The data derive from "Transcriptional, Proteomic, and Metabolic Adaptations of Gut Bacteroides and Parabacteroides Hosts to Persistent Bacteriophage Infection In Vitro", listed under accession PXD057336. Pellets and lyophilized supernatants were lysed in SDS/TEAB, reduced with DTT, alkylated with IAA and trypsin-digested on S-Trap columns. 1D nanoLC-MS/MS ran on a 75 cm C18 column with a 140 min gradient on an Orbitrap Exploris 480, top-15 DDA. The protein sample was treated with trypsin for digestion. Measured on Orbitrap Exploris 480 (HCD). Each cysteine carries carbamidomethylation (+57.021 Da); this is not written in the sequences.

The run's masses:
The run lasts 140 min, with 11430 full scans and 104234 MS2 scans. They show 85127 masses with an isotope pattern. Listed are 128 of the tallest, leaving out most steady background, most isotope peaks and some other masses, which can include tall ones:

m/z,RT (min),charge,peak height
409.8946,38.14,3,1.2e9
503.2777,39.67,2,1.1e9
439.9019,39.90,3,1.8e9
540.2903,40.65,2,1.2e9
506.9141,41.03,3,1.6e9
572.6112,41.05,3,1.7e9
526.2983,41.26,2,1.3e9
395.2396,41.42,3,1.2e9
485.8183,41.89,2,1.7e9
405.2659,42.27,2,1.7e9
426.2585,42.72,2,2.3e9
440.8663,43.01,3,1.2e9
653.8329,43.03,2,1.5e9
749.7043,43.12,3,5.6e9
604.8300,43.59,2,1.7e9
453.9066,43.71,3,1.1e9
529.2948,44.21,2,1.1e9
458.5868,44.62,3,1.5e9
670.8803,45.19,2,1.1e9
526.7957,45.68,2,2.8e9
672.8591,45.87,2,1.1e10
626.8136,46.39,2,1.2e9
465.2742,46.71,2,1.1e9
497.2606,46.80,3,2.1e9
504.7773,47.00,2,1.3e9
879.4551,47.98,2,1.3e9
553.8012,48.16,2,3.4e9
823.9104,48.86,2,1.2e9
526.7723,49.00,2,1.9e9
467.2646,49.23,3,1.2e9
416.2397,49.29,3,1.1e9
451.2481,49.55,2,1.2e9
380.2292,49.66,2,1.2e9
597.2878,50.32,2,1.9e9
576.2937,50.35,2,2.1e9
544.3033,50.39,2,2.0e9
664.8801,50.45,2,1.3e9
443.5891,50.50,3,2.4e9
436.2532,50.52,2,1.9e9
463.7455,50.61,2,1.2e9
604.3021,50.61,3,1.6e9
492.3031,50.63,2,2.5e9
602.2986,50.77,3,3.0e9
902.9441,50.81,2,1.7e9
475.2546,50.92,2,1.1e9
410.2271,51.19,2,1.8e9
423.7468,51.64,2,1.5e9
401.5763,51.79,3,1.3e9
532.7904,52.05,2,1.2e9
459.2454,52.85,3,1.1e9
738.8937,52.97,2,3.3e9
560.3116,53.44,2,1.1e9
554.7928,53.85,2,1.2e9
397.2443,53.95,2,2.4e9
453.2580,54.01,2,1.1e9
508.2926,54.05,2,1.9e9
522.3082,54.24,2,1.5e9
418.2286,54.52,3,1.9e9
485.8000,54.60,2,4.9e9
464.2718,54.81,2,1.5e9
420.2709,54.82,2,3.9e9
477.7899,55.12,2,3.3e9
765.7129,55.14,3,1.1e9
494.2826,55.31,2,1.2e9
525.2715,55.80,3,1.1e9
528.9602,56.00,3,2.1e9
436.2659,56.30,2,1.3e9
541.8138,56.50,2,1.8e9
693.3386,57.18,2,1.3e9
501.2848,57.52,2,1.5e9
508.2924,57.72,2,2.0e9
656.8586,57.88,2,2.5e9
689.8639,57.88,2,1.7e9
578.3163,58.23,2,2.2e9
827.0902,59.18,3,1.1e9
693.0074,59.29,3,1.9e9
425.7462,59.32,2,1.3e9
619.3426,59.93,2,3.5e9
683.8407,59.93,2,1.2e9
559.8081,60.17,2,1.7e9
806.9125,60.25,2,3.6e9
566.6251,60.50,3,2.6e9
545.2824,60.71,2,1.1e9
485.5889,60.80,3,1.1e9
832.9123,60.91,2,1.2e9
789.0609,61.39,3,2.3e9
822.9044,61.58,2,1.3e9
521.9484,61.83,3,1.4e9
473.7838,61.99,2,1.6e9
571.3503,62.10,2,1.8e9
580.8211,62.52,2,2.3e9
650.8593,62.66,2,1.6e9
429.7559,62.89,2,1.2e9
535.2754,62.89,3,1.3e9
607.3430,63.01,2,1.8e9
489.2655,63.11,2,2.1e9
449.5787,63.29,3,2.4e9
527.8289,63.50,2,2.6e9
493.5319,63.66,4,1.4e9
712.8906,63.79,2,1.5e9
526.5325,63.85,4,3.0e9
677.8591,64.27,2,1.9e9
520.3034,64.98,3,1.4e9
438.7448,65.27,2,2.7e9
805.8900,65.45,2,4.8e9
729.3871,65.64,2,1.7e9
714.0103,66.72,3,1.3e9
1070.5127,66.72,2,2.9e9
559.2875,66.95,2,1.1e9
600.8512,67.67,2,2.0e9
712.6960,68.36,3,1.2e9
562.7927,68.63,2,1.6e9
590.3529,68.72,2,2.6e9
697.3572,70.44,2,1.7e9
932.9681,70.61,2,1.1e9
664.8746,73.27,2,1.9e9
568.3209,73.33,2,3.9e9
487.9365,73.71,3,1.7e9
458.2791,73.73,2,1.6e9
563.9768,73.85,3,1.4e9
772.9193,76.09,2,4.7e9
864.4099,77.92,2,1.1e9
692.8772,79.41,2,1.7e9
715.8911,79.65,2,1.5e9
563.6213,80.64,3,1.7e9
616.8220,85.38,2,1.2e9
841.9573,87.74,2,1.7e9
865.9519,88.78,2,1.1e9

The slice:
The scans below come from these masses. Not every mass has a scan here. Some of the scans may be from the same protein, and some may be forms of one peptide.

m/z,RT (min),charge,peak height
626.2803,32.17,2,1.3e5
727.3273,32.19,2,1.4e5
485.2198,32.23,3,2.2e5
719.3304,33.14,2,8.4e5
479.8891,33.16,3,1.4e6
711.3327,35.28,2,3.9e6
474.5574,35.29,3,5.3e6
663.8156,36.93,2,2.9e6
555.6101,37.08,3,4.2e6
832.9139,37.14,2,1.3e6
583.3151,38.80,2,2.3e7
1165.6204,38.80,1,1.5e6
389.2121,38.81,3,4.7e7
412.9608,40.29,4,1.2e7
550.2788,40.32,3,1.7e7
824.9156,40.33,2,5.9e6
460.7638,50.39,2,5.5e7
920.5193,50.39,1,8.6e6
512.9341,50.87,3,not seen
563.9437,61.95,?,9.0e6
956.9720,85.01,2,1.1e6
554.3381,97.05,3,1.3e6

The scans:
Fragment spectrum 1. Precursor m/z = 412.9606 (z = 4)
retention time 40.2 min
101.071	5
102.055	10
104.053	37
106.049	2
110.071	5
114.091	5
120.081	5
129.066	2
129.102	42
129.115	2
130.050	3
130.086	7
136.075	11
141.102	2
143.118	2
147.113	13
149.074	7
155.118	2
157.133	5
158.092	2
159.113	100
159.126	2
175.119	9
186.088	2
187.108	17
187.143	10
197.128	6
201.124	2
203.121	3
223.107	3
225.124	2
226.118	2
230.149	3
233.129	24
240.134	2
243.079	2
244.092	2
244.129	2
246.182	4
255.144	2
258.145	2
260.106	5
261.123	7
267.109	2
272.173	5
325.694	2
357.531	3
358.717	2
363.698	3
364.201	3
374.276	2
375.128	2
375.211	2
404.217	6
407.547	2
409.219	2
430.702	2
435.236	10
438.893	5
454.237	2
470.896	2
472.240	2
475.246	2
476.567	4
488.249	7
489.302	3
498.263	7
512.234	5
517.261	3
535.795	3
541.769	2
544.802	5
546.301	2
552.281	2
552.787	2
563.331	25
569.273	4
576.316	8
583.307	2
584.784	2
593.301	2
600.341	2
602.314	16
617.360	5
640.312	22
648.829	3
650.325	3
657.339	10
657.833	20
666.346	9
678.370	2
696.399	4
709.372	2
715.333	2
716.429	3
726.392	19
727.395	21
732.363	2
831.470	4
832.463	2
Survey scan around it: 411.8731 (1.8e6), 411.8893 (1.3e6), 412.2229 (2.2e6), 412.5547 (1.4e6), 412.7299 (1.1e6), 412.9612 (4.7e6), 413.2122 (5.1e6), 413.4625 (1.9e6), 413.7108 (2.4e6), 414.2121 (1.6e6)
Peak annotations: y1+ 147.113 | y2+ 246.182 | y3+ 374.276 | y4+ 489.302 | y5+ 617.360 | y6+ 716.429 | y6++ 358.717 | y7+ 831.470 | y9++ 544.802 | y10++ 602.314 | y11++ 666.346 | y12+++ 488.249 | b2+ 187.108 | y1-H2O+ 129.102 | y1-NH3+ 130.086 | y5-NH3+ 600.341 | y9-H2O++ 535.795 | y10-H2O++ 593.301 | y11-H2O++ 657.339 | y11-NH3++ 657.833 | a2+ 159.113 | internal EKDV 472.240 | Imm-Q 101.071 | Imm-E 102.055 | Imm-M 104.053
Plausible peptides:
  SVMQDEKDVQDKVK (firm, 99%)
From: Aerotolerance regulator BatC (EAJ06_12345, A0A4Q5HD91, Bacteroides intestinalis)

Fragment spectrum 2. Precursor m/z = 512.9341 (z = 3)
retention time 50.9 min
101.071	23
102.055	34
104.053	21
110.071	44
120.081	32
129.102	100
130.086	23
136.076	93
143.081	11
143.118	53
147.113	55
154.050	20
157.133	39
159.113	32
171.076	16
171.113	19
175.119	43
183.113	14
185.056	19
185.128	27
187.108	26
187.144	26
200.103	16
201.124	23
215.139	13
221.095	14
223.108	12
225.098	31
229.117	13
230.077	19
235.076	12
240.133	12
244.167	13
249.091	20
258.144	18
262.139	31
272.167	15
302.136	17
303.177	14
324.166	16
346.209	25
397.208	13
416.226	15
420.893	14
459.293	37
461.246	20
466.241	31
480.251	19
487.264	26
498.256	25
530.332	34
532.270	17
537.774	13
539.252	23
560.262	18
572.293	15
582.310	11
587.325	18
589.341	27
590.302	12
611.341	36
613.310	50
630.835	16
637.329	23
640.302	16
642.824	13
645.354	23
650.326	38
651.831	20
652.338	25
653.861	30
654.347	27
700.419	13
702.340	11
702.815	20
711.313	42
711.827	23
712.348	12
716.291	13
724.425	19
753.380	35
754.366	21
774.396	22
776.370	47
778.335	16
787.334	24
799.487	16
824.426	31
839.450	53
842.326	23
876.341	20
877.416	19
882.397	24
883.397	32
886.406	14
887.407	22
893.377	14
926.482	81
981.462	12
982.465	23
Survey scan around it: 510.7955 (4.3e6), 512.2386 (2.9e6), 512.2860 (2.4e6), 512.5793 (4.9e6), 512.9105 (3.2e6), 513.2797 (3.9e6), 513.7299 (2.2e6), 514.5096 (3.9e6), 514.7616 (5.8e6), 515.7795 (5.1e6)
Peak annotations: y1+ 147.113 | y3+ 346.209 | y4+ 459.293 | y5+ 530.332 | y10++ 589.341 | y11++ 653.861 | b2+ 230.077 | b7+ 893.377 | b9++ 539.252 | y1-H2O+ 129.102 | y1-NH3+ 130.086 | y2-NH3+ 258.144 | y11-NH3++ 645.354 | b7-NH3+ 876.341 | Imm-Q 101.071 | Imm-E 102.055 | Imm-Y 136.076
Plausible peptides:
  DNETRYNLALAQK at M+1 (firm, 99%)
From: Aerotolerance regulator BatC (EAJ06_12345, A0A4Q5HD91, Bacteroides intestinalis)

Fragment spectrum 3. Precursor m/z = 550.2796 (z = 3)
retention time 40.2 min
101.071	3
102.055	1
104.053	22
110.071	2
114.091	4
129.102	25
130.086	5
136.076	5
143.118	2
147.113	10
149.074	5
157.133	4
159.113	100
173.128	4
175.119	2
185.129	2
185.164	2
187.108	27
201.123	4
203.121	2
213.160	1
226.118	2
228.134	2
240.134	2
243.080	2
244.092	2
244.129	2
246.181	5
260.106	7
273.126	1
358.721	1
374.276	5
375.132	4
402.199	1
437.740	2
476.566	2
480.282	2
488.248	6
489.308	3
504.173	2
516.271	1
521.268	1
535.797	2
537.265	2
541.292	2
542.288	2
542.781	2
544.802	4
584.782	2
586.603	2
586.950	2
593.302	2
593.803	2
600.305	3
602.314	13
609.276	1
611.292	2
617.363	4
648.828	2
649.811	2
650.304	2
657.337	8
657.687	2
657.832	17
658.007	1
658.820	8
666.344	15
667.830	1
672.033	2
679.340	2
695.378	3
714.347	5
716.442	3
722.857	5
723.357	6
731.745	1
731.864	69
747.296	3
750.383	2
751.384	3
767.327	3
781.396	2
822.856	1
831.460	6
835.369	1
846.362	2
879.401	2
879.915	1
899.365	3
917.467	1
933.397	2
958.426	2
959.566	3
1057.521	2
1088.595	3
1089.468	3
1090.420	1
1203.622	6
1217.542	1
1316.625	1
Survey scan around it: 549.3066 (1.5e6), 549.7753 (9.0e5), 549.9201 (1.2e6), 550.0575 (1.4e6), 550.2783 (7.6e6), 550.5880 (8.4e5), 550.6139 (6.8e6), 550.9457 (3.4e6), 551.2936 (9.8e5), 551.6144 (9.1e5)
The same neutral mass as scan 1, at another charge and at about the same time. The peaks in common include that scan's y4+, y5+, y6++, y7+, y9++, y10++, y11++ and y12+++.
Peak annotations: y1+ 147.113 | y2+ 246.181 | y3+ 374.276 | y4+ 489.308 | y5+ 617.363 | y6++ 358.721 | y7+ 831.460 | y8++ 480.282 | y9+ 1088.595 | y9++ 544.802 | y10+ 1203.622 | y10++ 602.314 | y11++ 666.344 | y12++ 731.864 | y12+++ 488.248 | y13++ 781.396 | y13+++ 521.268 | b2+ 187.108 | b8+ 933.397 | y1-H2O+ 129.102 | y1-NH3+ 130.086 | y9-H2O++ 535.797 | y10-NH3++ 593.803 | y11-H2O++ 657.337 | y11-NH3++ 657.832 | y12-H2O++ 722.857 | y12-NH3++ 723.357 | a2+ 159.113 | internal VQ 228.134 | internal QD 244.092 | internal KD 244.129 | internal MQ 260.106 | internal MQD 375.132 | internal MQDE 504.173 | Imm-Q 101.071 | Imm-E 102.055 | Imm-M 104.053
Plausible peptides:
  SVMQDEKDVQDKVK (firm, 99%)
From: Aerotolerance regulator BatC (EAJ06_12345, A0A4Q5HD91, Bacteroides intestinalis)

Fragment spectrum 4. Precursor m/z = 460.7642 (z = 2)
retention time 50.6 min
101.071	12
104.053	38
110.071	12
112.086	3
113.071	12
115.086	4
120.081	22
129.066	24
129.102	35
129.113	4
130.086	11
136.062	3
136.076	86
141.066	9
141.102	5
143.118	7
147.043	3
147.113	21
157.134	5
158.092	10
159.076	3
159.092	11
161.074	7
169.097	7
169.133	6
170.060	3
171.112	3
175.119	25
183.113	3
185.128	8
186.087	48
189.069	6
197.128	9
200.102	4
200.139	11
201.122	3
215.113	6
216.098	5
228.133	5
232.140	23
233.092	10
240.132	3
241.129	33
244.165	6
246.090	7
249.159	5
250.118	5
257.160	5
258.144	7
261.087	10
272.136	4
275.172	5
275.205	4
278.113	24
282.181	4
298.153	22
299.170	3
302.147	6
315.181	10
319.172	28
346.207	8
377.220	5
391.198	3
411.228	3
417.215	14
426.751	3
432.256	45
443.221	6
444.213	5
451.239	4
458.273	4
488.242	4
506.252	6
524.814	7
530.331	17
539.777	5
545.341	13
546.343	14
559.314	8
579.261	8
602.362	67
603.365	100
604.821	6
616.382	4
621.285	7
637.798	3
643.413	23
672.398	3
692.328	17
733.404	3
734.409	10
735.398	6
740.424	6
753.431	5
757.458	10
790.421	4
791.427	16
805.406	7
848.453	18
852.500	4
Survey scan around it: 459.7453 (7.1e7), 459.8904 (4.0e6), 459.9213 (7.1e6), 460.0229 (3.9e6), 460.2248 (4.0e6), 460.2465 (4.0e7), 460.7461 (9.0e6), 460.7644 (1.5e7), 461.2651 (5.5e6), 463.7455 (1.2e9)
Peak annotations: y1+ 147.113 | y2+ 275.172 | y3+ 346.207 | y5+ 530.331 | y6+ 643.413 | y7+ 757.458 | b2+ 278.113 | b3+ 391.198 | y1-H2O+ 129.102 | y1-NH3+ 130.086 | y2-H2O+ 257.160 | y2-NH3+ 258.144 | y7-NH3+ 740.424 | b2-NH3+ 261.087 | a2+ 250.118 | Imm-Q 101.071 | Imm-Y 136.076
Plausible peptides:
  YNLALAQK (firm, 99%)
From: Aerotolerance regulator BatC (EAJ06_12345, A0A4Q5HD91, Bacteroides intestinalis)
Apparently also in the isolation window: AGGMGLISGR (2+, m/z 459.74): b2+ 129.066 | y1+ 175.119 | b3+ 186.087 | y2+ 232.140 | y3+ 319.172 | y4+ 432.256 | y5+ 545.341 | y6+ 602.362 | y7+ 733.404 | y8+ 790.421

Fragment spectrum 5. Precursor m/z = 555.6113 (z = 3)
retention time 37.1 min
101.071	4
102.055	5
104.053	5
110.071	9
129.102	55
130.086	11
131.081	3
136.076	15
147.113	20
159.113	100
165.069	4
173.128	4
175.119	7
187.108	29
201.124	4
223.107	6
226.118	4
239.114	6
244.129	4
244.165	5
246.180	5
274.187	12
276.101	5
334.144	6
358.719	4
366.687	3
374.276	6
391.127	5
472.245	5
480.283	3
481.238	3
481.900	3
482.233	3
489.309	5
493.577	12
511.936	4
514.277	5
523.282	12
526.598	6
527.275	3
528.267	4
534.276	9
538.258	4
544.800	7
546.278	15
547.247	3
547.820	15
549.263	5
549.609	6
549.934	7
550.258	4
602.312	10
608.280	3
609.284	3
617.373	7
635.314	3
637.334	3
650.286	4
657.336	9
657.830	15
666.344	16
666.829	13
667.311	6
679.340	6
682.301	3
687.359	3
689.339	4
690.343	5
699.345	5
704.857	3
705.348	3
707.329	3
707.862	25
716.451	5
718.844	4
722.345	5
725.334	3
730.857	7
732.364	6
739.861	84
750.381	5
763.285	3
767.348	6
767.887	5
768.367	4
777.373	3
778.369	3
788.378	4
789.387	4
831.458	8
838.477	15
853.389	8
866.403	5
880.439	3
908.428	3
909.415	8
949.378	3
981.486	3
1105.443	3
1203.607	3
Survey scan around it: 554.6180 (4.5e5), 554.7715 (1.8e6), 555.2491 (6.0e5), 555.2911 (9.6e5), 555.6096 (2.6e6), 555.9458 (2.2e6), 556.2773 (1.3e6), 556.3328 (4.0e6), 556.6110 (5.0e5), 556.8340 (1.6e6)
Against scan 3, the neutral mass is about 16.00 Da heavier. The peaks in common include scan 3's y5+, y6++, y7+, y8++, y9++, y10+, y10++ and y11++. Shifted by that mass, divided by the ion's charge: scan 3's b8+ to 949.378, y12++ to 739.861, y12+++ to 493.577, y13++ to 789.387, y13+++ to 526.598.
Peak annotations: y1+ 147.113 | y2+ 246.180 | y3+ 374.276 | y4+ 489.309 | y5+ 617.373 | y6++ 358.719 | y7+ 831.458 | y8++ 480.283 | y9++ 544.800 | y10+ 1203.607 | y10++ 602.312 | y11++ 666.344 | y12++ 739.861 | y12+++ 493.577 | y13++ 789.387 | y13+++ 526.598 | b2+ 187.108 | b3+ 334.144 | b8+ 949.378 | y1-H2O+ 129.102 | y1-NH3+ 130.086 | y11-H2O++ 657.336 | y11-NH3++ 657.830 | y12-CH4SO++ 707.862 | y12-H2O++ 730.857 | a2+ 159.113 | prec-CH4SO+++ 534.276 | prec-H2O+++ 549.609 | prec-NH3+++ 549.934 | internal KD 244.129 | internal M[Oxidation]Q 276.101 | internal M[Oxidation]QD 391.127 | Imm-Q 101.071 | Imm-E 102.055 | Imm-M 104.053
Plausible peptides:
  SVM[Oxidation]QDEKDVQDKVK (firm, 99%)
From: Aerotolerance regulator BatC (EAJ06_12345, A0A4Q5HD91, Bacteroides intestinalis)

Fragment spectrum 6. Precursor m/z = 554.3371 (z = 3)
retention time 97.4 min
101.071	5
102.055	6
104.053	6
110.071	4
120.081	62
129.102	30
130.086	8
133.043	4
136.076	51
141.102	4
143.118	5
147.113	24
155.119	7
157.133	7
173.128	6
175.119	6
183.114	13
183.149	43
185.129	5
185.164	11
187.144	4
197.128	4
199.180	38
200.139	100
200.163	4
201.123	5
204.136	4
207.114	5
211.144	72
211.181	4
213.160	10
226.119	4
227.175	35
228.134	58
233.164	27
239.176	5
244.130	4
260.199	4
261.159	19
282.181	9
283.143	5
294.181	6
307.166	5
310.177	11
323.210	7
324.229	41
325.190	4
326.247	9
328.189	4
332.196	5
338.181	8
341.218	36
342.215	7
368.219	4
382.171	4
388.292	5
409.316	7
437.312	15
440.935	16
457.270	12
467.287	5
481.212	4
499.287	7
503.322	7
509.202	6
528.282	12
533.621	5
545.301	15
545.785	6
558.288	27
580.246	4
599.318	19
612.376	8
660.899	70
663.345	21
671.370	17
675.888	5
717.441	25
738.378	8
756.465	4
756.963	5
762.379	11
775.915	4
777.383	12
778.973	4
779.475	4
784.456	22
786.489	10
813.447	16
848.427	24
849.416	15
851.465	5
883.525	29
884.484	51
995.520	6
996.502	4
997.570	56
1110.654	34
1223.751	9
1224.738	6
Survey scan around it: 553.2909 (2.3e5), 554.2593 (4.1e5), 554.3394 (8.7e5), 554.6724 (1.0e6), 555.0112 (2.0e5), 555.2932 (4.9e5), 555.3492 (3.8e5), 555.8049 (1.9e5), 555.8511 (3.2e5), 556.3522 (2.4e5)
Peak annotations: none
Plausible peptides: unassigned

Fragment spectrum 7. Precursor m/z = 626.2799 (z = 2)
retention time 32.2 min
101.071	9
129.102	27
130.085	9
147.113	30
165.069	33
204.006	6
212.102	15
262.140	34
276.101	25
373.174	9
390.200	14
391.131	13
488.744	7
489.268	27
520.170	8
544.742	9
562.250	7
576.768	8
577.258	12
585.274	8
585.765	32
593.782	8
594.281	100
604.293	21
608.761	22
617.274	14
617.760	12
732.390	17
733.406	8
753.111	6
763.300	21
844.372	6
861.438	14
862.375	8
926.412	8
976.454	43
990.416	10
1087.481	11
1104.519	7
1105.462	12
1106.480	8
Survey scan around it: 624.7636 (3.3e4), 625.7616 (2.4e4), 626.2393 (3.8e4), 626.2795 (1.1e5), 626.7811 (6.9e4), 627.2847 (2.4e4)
Peak annotations: y1+ 147.113 | y2+ 262.140 | y3+ 390.200 | y4+ 489.268 | y5+ 604.293 | y6+ 732.390 | y7+ 861.438 | y8+ 976.454 | y9+ 1104.519 | b2+ 276.101 | b3+ 391.131 | b4+ 520.170 | b6+ 763.300 | b7+ 862.375 | b8+ 990.416 | b9+ 1105.462 | y1-H2O+ 129.102 | y1-NH3+ 130.085 | y3-NH3+ 373.174 | y9-NH3+ 1087.481 | b2-CH4SO+ 212.102 | prec-CH4SO++ 594.281 | prec-H2O++ 617.274 | prec-NH3++ 617.760 | Imm-Q 101.071
Plausible peptides:
  M[Oxidation]QDEKDVQDK (firm, 99%)
From: Aerotolerance regulator BatC (EAJ06_12345, A0A4Q5HD91, Bacteroides intestinalis)

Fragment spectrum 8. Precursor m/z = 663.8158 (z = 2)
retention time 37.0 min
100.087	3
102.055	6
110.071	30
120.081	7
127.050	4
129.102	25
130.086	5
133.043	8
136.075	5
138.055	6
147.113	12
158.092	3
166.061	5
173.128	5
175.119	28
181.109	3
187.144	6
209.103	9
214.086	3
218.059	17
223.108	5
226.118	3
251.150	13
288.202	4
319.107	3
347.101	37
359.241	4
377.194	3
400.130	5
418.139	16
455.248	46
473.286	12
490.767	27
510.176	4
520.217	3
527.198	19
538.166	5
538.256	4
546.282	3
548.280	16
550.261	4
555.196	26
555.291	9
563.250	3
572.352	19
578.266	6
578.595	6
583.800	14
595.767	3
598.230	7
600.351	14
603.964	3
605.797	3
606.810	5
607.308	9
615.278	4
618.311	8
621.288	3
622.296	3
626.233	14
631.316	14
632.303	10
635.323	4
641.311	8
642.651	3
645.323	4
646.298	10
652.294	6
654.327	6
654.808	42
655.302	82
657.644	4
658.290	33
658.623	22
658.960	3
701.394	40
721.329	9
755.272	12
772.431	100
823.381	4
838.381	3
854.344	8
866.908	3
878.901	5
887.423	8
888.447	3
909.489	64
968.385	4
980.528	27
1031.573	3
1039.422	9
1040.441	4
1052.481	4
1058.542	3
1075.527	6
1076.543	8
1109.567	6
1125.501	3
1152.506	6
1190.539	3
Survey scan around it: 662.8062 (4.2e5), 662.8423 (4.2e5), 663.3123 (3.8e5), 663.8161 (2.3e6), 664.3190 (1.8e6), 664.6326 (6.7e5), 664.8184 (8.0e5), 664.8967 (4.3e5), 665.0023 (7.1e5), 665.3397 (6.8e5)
Peak annotations: y1+ 175.119 | y2+ 288.202 | y3+ 359.241 | y4+ 473.286 | y5+ 572.352 | y6+ 701.394 | y7+ 772.431 | y8+ 909.489 | y8++ 455.248 | y9+ 980.528 | y9++ 490.767 | y10+ 1109.567 | y10++ 555.291 | y11++ 583.800 | b2+ 218.059 | b3+ 347.101 | b4+ 418.139 | b5+ 555.196 | b6+ 626.233 | b7+ 755.272 | b8+ 854.344 | b9+ 968.385 | b10+ 1039.422 | b10++ 520.217 | b11+ 1152.506 | y1-NH3+ 158.092 | y10-H2O++ 546.282 | b4-H2O+ 400.130 | a1+ 133.043 | a3+ 319.107 | prec-H2O++ 654.808 | prec-NH3++ 655.302 | internal AH-CO 181.109 | internal AH 209.103 | Imm-E 102.055 | Imm-H 110.071
Plausible peptides:
  CGEAHAEVNAIR (firm, 99%)
From: Riboflavin biosynthesis protein RibD (ribD, A0A6N2X935, Bacteroides intestinalis)

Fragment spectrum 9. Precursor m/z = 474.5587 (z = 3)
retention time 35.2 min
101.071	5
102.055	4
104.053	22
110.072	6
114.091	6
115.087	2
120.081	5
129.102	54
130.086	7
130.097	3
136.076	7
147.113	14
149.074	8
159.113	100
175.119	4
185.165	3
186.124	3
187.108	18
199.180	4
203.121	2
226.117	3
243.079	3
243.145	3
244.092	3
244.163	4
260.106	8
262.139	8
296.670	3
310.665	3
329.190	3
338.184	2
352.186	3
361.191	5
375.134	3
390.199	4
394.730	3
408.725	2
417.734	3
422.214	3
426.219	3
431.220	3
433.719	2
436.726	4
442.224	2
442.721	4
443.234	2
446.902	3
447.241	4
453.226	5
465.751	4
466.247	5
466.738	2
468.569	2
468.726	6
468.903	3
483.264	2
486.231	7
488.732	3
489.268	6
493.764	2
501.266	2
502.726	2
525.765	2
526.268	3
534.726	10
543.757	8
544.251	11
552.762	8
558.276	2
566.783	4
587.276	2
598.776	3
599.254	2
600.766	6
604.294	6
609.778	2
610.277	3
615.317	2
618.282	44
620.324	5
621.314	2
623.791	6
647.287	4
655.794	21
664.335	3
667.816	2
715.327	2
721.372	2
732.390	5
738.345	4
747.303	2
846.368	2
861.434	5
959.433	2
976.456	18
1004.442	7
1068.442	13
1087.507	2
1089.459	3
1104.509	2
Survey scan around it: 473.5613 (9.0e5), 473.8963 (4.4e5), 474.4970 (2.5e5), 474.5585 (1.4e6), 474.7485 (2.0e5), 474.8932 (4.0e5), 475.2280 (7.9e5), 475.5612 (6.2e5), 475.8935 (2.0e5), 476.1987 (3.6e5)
Compared with scan 1, this peptide measures about 227.16 Da lighter. The peaks in common include scan 1's b2+ and y1+. Moved by the same mass, divided by the ion's charge: scan 1's y4+ to 262.139 (y2+ here), y5+ to 390.199 (y3+ here), y6+ to 489.268 (y4+ here), y9++ to 431.220 (y7++ here), y10++ to 488.732 (y8++ here).
Peak annotations: y1+ 147.113 | y2+ 262.139 | y3+ 390.199 | y4+ 489.268 | y5+ 604.294 | y6+ 732.390 | y7+ 861.434 | y7++ 431.220 | y8+ 976.456 | y8++ 488.732 | y9+ 1104.509 | y9++ 552.762 | y10++ 618.282 | y11++ 667.816 | b2+ 187.108 | y1-H2O+ 129.102 | y1-NH3+ 130.086 | y7-H2O++ 422.214 | y8-NH3+ 959.433 | y9-H2O++ 543.757 | y9-NH3++ 544.251 | a2+ 159.113 | internal QD 244.092 | internal MQ 260.106 | internal MQD 375.134 | Imm-Q 101.071 | Imm-E 102.055 | Imm-M 104.053
Plausible peptides:
  SVMQDEKDVQDK (firm, 99%)
From: Aerotolerance regulator BatC (EAJ06_12345, A0A4Q5HD91, Bacteroides intestinalis)

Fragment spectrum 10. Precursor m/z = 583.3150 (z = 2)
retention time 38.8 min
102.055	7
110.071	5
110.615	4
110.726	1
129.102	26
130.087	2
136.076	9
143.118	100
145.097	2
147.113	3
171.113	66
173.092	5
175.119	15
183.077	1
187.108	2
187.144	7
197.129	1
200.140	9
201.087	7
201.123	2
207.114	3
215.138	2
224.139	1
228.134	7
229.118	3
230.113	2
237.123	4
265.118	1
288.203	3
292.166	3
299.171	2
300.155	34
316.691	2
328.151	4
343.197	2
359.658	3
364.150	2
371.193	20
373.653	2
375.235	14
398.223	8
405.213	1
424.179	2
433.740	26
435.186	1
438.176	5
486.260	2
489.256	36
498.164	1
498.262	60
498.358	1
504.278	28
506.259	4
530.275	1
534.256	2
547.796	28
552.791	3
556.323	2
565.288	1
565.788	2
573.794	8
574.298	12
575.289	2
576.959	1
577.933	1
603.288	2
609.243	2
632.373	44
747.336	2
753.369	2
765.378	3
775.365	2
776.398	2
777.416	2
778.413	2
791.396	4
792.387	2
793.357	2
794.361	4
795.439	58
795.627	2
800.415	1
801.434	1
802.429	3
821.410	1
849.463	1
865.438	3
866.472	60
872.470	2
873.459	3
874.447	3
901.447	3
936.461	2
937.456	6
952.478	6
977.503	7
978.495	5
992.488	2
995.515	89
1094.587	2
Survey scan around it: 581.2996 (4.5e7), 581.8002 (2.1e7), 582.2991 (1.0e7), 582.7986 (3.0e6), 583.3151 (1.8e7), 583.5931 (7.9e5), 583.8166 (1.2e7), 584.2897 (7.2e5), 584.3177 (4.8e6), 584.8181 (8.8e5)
Peak annotations: y1+ 175.119 | y2+ 288.203 | y3+ 375.235 | y4+ 504.278 | y5+ 632.373 | y5++ 316.691 | y6+ 795.439 | y6++ 398.223 | y7+ 866.472 | y7++ 433.740 | y8+ 995.515 | y8++ 498.262 | y9+ 1094.587 | y9++ 547.796 | b2+ 171.113 | b3+ 300.155 | b4+ 371.193 | b5+ 534.256 | b7+ 791.396 | y6-NH3+ 778.413 | y8-H2O+ 977.503 | y8-NH3+ 978.495 | y8-H2O++ 489.256 | a2+ 143.118 | a4+ 343.197 | a5+ 506.259 | internal EA-CO 173.092 | internal EA-H2O 183.077 | internal EA 201.087 | internal SL 201.123 | internal VE 229.118 | internal YK 292.166 | internal EAY 364.150 | Imm-E 102.055 | Imm-Y 136.076
Plausible peptides:
  AVEAYKESLR (firm, 99%)
From: Aerotolerance regulator BatC (EAJ06_12345, A0A4Q5HD91, Bacteroides intestinalis)

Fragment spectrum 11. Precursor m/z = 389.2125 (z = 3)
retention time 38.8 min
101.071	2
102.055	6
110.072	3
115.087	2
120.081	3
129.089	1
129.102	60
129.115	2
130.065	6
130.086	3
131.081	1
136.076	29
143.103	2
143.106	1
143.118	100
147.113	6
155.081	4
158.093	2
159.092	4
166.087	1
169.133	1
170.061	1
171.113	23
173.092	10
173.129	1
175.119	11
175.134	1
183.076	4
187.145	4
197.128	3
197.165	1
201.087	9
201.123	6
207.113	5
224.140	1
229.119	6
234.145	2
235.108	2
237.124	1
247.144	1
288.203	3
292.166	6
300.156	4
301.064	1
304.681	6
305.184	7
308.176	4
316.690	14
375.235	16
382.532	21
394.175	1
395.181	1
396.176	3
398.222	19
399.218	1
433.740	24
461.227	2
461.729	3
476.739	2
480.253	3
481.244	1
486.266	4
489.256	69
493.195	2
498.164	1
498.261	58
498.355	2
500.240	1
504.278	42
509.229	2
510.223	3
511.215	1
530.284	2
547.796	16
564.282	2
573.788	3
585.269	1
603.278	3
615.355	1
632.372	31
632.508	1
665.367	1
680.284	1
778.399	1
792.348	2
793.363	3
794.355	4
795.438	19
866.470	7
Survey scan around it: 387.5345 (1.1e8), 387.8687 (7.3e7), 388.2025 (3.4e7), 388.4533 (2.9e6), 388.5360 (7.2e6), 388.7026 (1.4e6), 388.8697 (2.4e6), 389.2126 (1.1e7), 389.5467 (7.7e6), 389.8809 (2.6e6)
The same neutral mass as scan 10, at another charge and at about the same time. The peaks in common include that scan's y5+, y5++, y6+, y6++, y7+, y7++, y8++ and y9++.
Peak annotations: y1+ 175.119 | y2+ 288.203 | y3+ 375.235 | y4+ 504.278 | y5+ 632.372 | y5++ 316.690 | y6+ 795.438 | y6++ 398.222 | y7+ 866.470 | y7++ 433.740 | y8++ 498.261 | y9++ 547.796 | b2+ 171.113 | b3+ 300.156 | y1-NH3+ 158.093 | y4-H2O+ 486.266 | y5-NH3++ 308.176 | y8-H2O++ 489.256 | a2+ 143.118 | internal EA-CO 173.092 | internal SL-CO 173.129 | internal EA-H2O 183.076 | internal EA 201.087 | internal SL 201.123 | internal AY-CO 207.113 | internal VE 229.119 | internal AY 235.108 | internal YK 292.166 | Imm-E 102.055 | Imm-R 129.115 | Imm-Y 136.076
Plausible peptides:
  AVEAYKESLR (firm, 99%)
From: Aerotolerance regulator BatC (EAJ06_12345, A0A4Q5HD91, Bacteroides intestinalis)

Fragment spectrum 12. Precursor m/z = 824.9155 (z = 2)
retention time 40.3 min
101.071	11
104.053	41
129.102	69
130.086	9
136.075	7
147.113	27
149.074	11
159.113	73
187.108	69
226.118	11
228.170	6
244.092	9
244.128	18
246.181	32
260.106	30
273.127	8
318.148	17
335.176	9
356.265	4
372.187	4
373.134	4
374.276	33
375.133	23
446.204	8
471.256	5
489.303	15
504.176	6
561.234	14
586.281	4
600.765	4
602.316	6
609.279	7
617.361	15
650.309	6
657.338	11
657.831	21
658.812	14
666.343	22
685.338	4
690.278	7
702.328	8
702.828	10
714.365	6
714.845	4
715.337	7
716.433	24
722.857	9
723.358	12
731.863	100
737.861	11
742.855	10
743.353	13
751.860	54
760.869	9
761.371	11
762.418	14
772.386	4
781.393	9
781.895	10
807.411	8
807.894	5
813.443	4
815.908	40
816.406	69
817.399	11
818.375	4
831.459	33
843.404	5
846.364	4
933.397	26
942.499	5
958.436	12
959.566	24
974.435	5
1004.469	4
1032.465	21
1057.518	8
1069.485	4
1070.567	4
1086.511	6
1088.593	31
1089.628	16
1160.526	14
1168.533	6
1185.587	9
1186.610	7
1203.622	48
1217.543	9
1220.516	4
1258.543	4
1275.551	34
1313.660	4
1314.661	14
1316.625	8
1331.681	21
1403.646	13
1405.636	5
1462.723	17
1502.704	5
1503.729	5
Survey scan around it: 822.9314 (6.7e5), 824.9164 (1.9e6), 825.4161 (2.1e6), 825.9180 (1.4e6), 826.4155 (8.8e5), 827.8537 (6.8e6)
Same neutral mass as scan 3, in a different charge state and at about the same time. Shared peaks include scan 3's y5+, y7+, y9+, y10+, y10++, y11++, y12++ and y13++.
Peak annotations: y1+ 147.113 | y2+ 246.181 | y3+ 374.276 | y4+ 489.303 | y5+ 617.361 | y6+ 716.433 | y7+ 831.459 | y9+ 1088.593 | y10+ 1203.622 | y10++ 602.316 | y11+ 1331.681 | y11++ 666.343 | y12+ 1462.723 | y12++ 731.863 | y13++ 781.393 | b2+ 187.108 | b3+ 318.148 | b4+ 446.204 | b5+ 561.234 | b6+ 690.278 | b7+ 818.375 | b8+ 933.397 | b9+ 1032.465 | b10+ 1160.526 | b11+ 1275.551 | b12+ 1403.646 | b12++ 702.328 | b13+ 1502.704 | b13++ 751.860 | y1-H2O+ 129.102 | y1-NH3+ 130.086 | y2-H2O+ 228.170 | y3-H2O+ 356.265 | y7-H2O+ 813.443 | y11-H2O+ 1313.660 | y11-NH3+ 1314.661 | y11-H2O++ 657.338 | y11-NH3++ 657.831 | y12-H2O++ 722.857 | y13-H2O++ 772.386 | b13-H2O++ 742.855 | b13-NH3++ 743.353 | a2+ 159.113 | a9+ 1004.469 | prec-H2O++ 815.908 | prec-NH3++ 816.406 | internal QD 244.092 | internal KD 244.128 | internal MQ 260.106 | internal QDK 372.187 | internal QDE 373.134 | internal MQD 375.133 | internal KDVQ 471.256 | internal MQDE 504.176 | Imm-Q 101.071 | Imm-M 104.053 | b12++ isotope 702.828 | y12-H2O++ isotope 723.358 | y13++ isotope 781.895
Plausible peptides:
  SVMQDEKDVQDKVK (firm, 99%)
From: Aerotolerance regulator BatC (EAJ06_12345, A0A4Q5HD91, Bacteroides intestinalis)

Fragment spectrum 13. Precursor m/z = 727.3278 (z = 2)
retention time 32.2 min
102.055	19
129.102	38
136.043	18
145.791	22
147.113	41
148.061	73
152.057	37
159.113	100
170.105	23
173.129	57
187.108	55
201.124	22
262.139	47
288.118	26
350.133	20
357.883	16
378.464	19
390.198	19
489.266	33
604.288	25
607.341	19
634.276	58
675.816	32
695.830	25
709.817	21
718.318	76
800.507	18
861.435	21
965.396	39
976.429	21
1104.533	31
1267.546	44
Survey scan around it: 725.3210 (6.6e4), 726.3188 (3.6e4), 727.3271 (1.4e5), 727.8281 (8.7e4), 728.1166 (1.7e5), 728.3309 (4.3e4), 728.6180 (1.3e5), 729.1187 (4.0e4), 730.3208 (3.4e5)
Relative to scan 9, the neutral mass is about 31.99 Da heavier. Shared peaks include scan 9's b2+, y1+, y2+, y3+, y4+, y5+, y7+ and y9+. Moved by the same mass, divided by the ion's charge: scan 9's y10++ to 634.276.
Peak annotations: y1+ 147.113 | y2+ 262.139 | y3+ 390.198 | y4+ 489.266 | y5+ 604.288 | y7+ 861.435 | y9+ 1104.533 | y10+ 1267.546 | y10++ 634.276 | b2+ 187.108 | b3+ 350.133 | b8+ 965.396 | y1-H2O+ 129.102 | a2+ 159.113 | prec-H2O++ 718.318 | Imm-E 102.055
Plausible peptides:
  SVM[Dioxidation]QDEKDVQDK (good, 90%)
From: Aerotolerance regulator BatC (EAJ06_12345, A0A4Q5HD91, Bacteroides intestinalis)

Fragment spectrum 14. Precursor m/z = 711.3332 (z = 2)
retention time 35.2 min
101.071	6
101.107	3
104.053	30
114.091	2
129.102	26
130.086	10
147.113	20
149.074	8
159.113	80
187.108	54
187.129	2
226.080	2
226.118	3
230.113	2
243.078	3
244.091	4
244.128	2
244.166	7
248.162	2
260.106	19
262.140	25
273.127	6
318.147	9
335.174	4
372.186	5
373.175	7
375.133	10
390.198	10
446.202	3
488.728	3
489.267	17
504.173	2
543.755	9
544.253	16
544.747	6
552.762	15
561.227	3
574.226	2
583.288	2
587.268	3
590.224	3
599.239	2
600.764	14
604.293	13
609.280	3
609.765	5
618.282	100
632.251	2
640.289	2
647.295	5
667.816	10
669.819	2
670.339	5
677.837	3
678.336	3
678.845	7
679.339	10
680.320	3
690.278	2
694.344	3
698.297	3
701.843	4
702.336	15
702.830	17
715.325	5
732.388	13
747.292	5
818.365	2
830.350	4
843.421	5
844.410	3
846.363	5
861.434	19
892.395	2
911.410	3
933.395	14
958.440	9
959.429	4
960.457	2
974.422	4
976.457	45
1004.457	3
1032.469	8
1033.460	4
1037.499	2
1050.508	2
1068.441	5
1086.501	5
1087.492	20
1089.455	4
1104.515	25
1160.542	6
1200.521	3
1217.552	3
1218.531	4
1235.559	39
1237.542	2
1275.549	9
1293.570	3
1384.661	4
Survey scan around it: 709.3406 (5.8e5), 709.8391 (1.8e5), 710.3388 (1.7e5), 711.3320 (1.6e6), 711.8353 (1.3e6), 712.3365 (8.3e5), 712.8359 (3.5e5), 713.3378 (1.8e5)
The same neutral mass as scan 9, in a different charge state and at about the same time. Shared peaks include scan 9's y6+, y7+, y8+, y8++, y9+, y9++, y10++ and y11++.
Peak annotations: y1+ 147.113 | y2+ 262.140 | y3+ 390.198 | y4+ 489.267 | y5+ 604.293 | y6+ 732.388 | y7+ 861.434 | y8+ 976.457 | y8++ 488.728 | y9+ 1104.515 | y9++ 552.762 | y10+ 1235.559 | y10++ 618.282 | y11++ 667.816 | b2+ 187.108 | b3+ 318.147 | b4+ 446.202 | b5+ 561.227 | b6+ 690.278 | b7+ 818.365 | b8+ 933.395 | b9+ 1032.469 | b11+ 1275.549 | y1-H2O+ 129.102 | y1-NH3+ 130.086 | y2-H2O+ 244.128 | y3-H2O+ 372.186 | y3-NH3+ 373.175 | y5-NH3+ 587.268 | y7-H2O+ 843.421 | y7-NH3+ 844.410 | y8-H2O+ 958.440 | y8-NH3+ 959.429 | y9-H2O+ 1086.501 | y9-NH3+ 1087.492 | y9-H2O++ 543.755 | y9-NH3++ 544.253 | y10-H2O+ 1217.552 | y10-NH3+ 1218.531 | y10-H2O++ 609.280 | y10-NH3++ 609.765 | a2+ 159.113 | internal QD 244.091 | internal MQ 260.106 | internal MQD 375.133 | internal MQDE 504.173 | Imm-Q 101.071 | Imm-K 101.107 | Imm-M 104.053
Plausible peptides:
  SVMQDEKDVQDK (firm, 99%)
From: Aerotolerance regulator BatC (EAJ06_12345, A0A4Q5HD91, Bacteroides intestinalis)

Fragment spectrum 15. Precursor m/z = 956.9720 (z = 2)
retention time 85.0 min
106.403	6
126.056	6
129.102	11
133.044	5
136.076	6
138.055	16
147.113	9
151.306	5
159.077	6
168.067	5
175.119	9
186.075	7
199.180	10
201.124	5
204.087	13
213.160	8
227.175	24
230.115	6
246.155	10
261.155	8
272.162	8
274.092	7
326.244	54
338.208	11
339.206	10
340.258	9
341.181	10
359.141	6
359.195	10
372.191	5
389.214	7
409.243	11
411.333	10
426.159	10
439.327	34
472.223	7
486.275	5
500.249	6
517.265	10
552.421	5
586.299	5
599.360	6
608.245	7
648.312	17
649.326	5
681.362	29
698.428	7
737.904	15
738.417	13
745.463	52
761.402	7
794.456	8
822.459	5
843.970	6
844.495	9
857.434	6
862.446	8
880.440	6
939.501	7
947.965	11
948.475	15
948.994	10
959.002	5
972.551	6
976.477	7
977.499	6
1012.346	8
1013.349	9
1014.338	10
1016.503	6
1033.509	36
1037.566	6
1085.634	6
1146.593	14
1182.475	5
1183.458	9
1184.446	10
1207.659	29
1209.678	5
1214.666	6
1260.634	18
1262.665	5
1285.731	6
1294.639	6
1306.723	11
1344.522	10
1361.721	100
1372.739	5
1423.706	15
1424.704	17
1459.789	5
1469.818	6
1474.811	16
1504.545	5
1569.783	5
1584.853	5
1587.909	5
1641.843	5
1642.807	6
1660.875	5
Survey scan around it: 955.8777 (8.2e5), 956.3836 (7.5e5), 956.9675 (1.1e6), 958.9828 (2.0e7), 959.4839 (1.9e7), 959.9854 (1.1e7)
Peak annotations: y1+ 147.113 | y2+ 261.155 | y3+ 389.214 | y4+ 517.265 | y5+ 648.312 | y6+ 761.402 | y7+ 862.446 | y8+ 976.477 | y9+ 1033.509 | y10+ 1146.593 | y11+ 1260.634 | y12+ 1423.706 | b2+ 159.077 | b3+ 272.162 | b4+ 359.195 | b8+ 880.440 | y1-H2O+ 129.102 | y3-NH3+ 372.191 | y4-NH3+ 500.249 | y9-NH3+ 1016.503 | b4-H2O+ 341.181 | b5-H2O+ 472.223 | prec-H2O++ 947.965 | Imm-Y 136.076 | prec-H2O++ isotope 948.475 | y12+ isotope 1424.704
Plausible peptides:
  SAISMYNLGNTLMQQNK (good, 90%)
From: Aerotolerance regulator BatC (EAJ06_12345, A0A4Q5HD91, Bacteroides intestinalis)
Apparently also in the isolation window: LLVILPEANKNVYLSAR (2+, m/z 957.07): y1+ 175.119 | b2+ 227.175 | y2+ 246.155 | b3+ 326.244 | b4+ 439.327 | y12+ 1361.721 | y13+ 1474.811

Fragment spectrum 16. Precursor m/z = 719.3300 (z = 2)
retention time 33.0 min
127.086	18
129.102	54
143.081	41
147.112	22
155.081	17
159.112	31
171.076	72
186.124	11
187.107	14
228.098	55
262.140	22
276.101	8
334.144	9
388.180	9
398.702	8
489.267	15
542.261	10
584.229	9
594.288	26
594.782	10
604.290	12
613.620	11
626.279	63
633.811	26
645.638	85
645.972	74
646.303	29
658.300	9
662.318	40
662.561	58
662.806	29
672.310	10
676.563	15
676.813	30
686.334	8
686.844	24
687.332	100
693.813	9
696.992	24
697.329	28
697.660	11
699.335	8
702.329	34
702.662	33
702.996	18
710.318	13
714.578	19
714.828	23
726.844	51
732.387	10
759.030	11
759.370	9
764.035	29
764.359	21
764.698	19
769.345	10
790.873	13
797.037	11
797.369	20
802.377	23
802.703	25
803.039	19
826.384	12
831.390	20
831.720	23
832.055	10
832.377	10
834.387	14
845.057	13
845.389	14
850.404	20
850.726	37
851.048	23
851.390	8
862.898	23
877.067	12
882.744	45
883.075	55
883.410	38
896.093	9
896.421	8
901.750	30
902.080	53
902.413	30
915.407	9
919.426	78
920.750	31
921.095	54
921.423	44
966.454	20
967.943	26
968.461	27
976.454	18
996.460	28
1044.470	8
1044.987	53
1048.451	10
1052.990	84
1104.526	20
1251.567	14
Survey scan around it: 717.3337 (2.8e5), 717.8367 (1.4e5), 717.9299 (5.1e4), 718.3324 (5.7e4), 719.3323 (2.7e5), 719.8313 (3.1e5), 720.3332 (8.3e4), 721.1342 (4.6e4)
Against scan 9, the neutral mass is about 15.99 Da heavier. Recurring here: scan 9's b2+, y1+, y2+, y4+, y5+, y6+, y8+ and y9+. Shifted by that mass, divided by the ion's charge: scan 9's y10++ to 626.279.
Peak annotations: y1+ 147.112 | y2+ 262.140 | y4+ 489.267 | y5+ 604.290 | y6+ 732.387 | y8+ 976.454 | y9+ 1104.526 | y10+ 1251.567 | y10++ 626.279 | b2+ 187.107 | b3+ 334.144 | b9+ 1048.451 | y1-H2O+ 129.102 | a2+ 159.112 | prec-CH4SO++ 687.332 | prec-H2O++ 710.318
Plausible peptides:
  SVM[Oxidation]QDEKDVQDK (good, 90%)
From: Aerotolerance regulator BatC (EAJ06_12345, A0A4Q5HD91, Bacteroides intestinalis)

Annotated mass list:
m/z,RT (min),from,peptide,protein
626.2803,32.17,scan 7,M[Oxidation]QDEKDVQDK,Aerotolerance regulator BatC (A0A4Q5HD91)
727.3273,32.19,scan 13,SVM[Dioxidation]QDEKDVQDK,Aerotolerance regulator BatC (A0A4Q5HD91)
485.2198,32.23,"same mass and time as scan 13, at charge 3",SVM[Dioxidation]QDEKDVQDK,Aerotolerance regulator BatC (A0A4Q5HD91)
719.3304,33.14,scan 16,SVM[Oxidation]QDEKDVQDK,Aerotolerance regulator BatC (A0A4Q5HD91)
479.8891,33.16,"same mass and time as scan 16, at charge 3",SVM[Oxidation]QDEKDVQDK,Aerotolerance regulator BatC (A0A4Q5HD91)
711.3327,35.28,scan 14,SVMQDEKDVQDK,Aerotolerance regulator BatC (A0A4Q5HD91)
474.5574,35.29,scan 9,SVMQDEKDVQDK,Aerotolerance regulator BatC (A0A4Q5HD91)
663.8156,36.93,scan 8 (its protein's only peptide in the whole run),CGEAHAEVNAIR,ribD (rests on one peptide)
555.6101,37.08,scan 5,SVM[Oxidation]QDEKDVQDKVK,Aerotolerance regulator BatC (A0A4Q5HD91)
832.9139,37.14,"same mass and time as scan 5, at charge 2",SVM[Oxidation]QDEKDVQDKVK,Aerotolerance regulator BatC (A0A4Q5HD91)
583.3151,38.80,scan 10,AVEAYKESLR,Aerotolerance regulator BatC (A0A4Q5HD91)
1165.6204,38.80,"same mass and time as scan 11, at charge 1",AVEAYKESLR,Aerotolerance regulator BatC (A0A4Q5HD91)
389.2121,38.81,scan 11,AVEAYKESLR,Aerotolerance regulator BatC (A0A4Q5HD91)
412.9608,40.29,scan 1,SVMQDEKDVQDKVK,Aerotolerance regulator BatC (A0A4Q5HD91)
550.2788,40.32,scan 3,SVMQDEKDVQDKVK,Aerotolerance regulator BatC (A0A4Q5HD91)
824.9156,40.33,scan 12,SVMQDEKDVQDKVK,Aerotolerance regulator BatC (A0A4Q5HD91)
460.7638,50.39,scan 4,YNLALAQK,Aerotolerance regulator BatC (A0A4Q5HD91)
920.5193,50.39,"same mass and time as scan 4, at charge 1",YNLALAQK,Aerotolerance regulator BatC (A0A4Q5HD91)
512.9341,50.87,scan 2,DNETRYNLALAQK at M+1,Aerotolerance regulator BatC (A0A4Q5HD91)
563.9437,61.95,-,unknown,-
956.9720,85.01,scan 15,SAISMYNLGNTLMQQNK,Aerotolerance regulator BatC (A0A4Q5HD91)
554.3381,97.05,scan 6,unknown,-

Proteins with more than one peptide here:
- Scans 1, 2, 3, 4, 5, 7, 9, 10, 11, 12, 13, 14, 15 and 16: 7 peptides of Aerotolerance regulator BatC (EAJ06_12345, A0A4Q5HD91, Bacteroides intestinalis). These scans cover residues 59-75, 116-125, 130-142 and 211-224 of its 238 residues.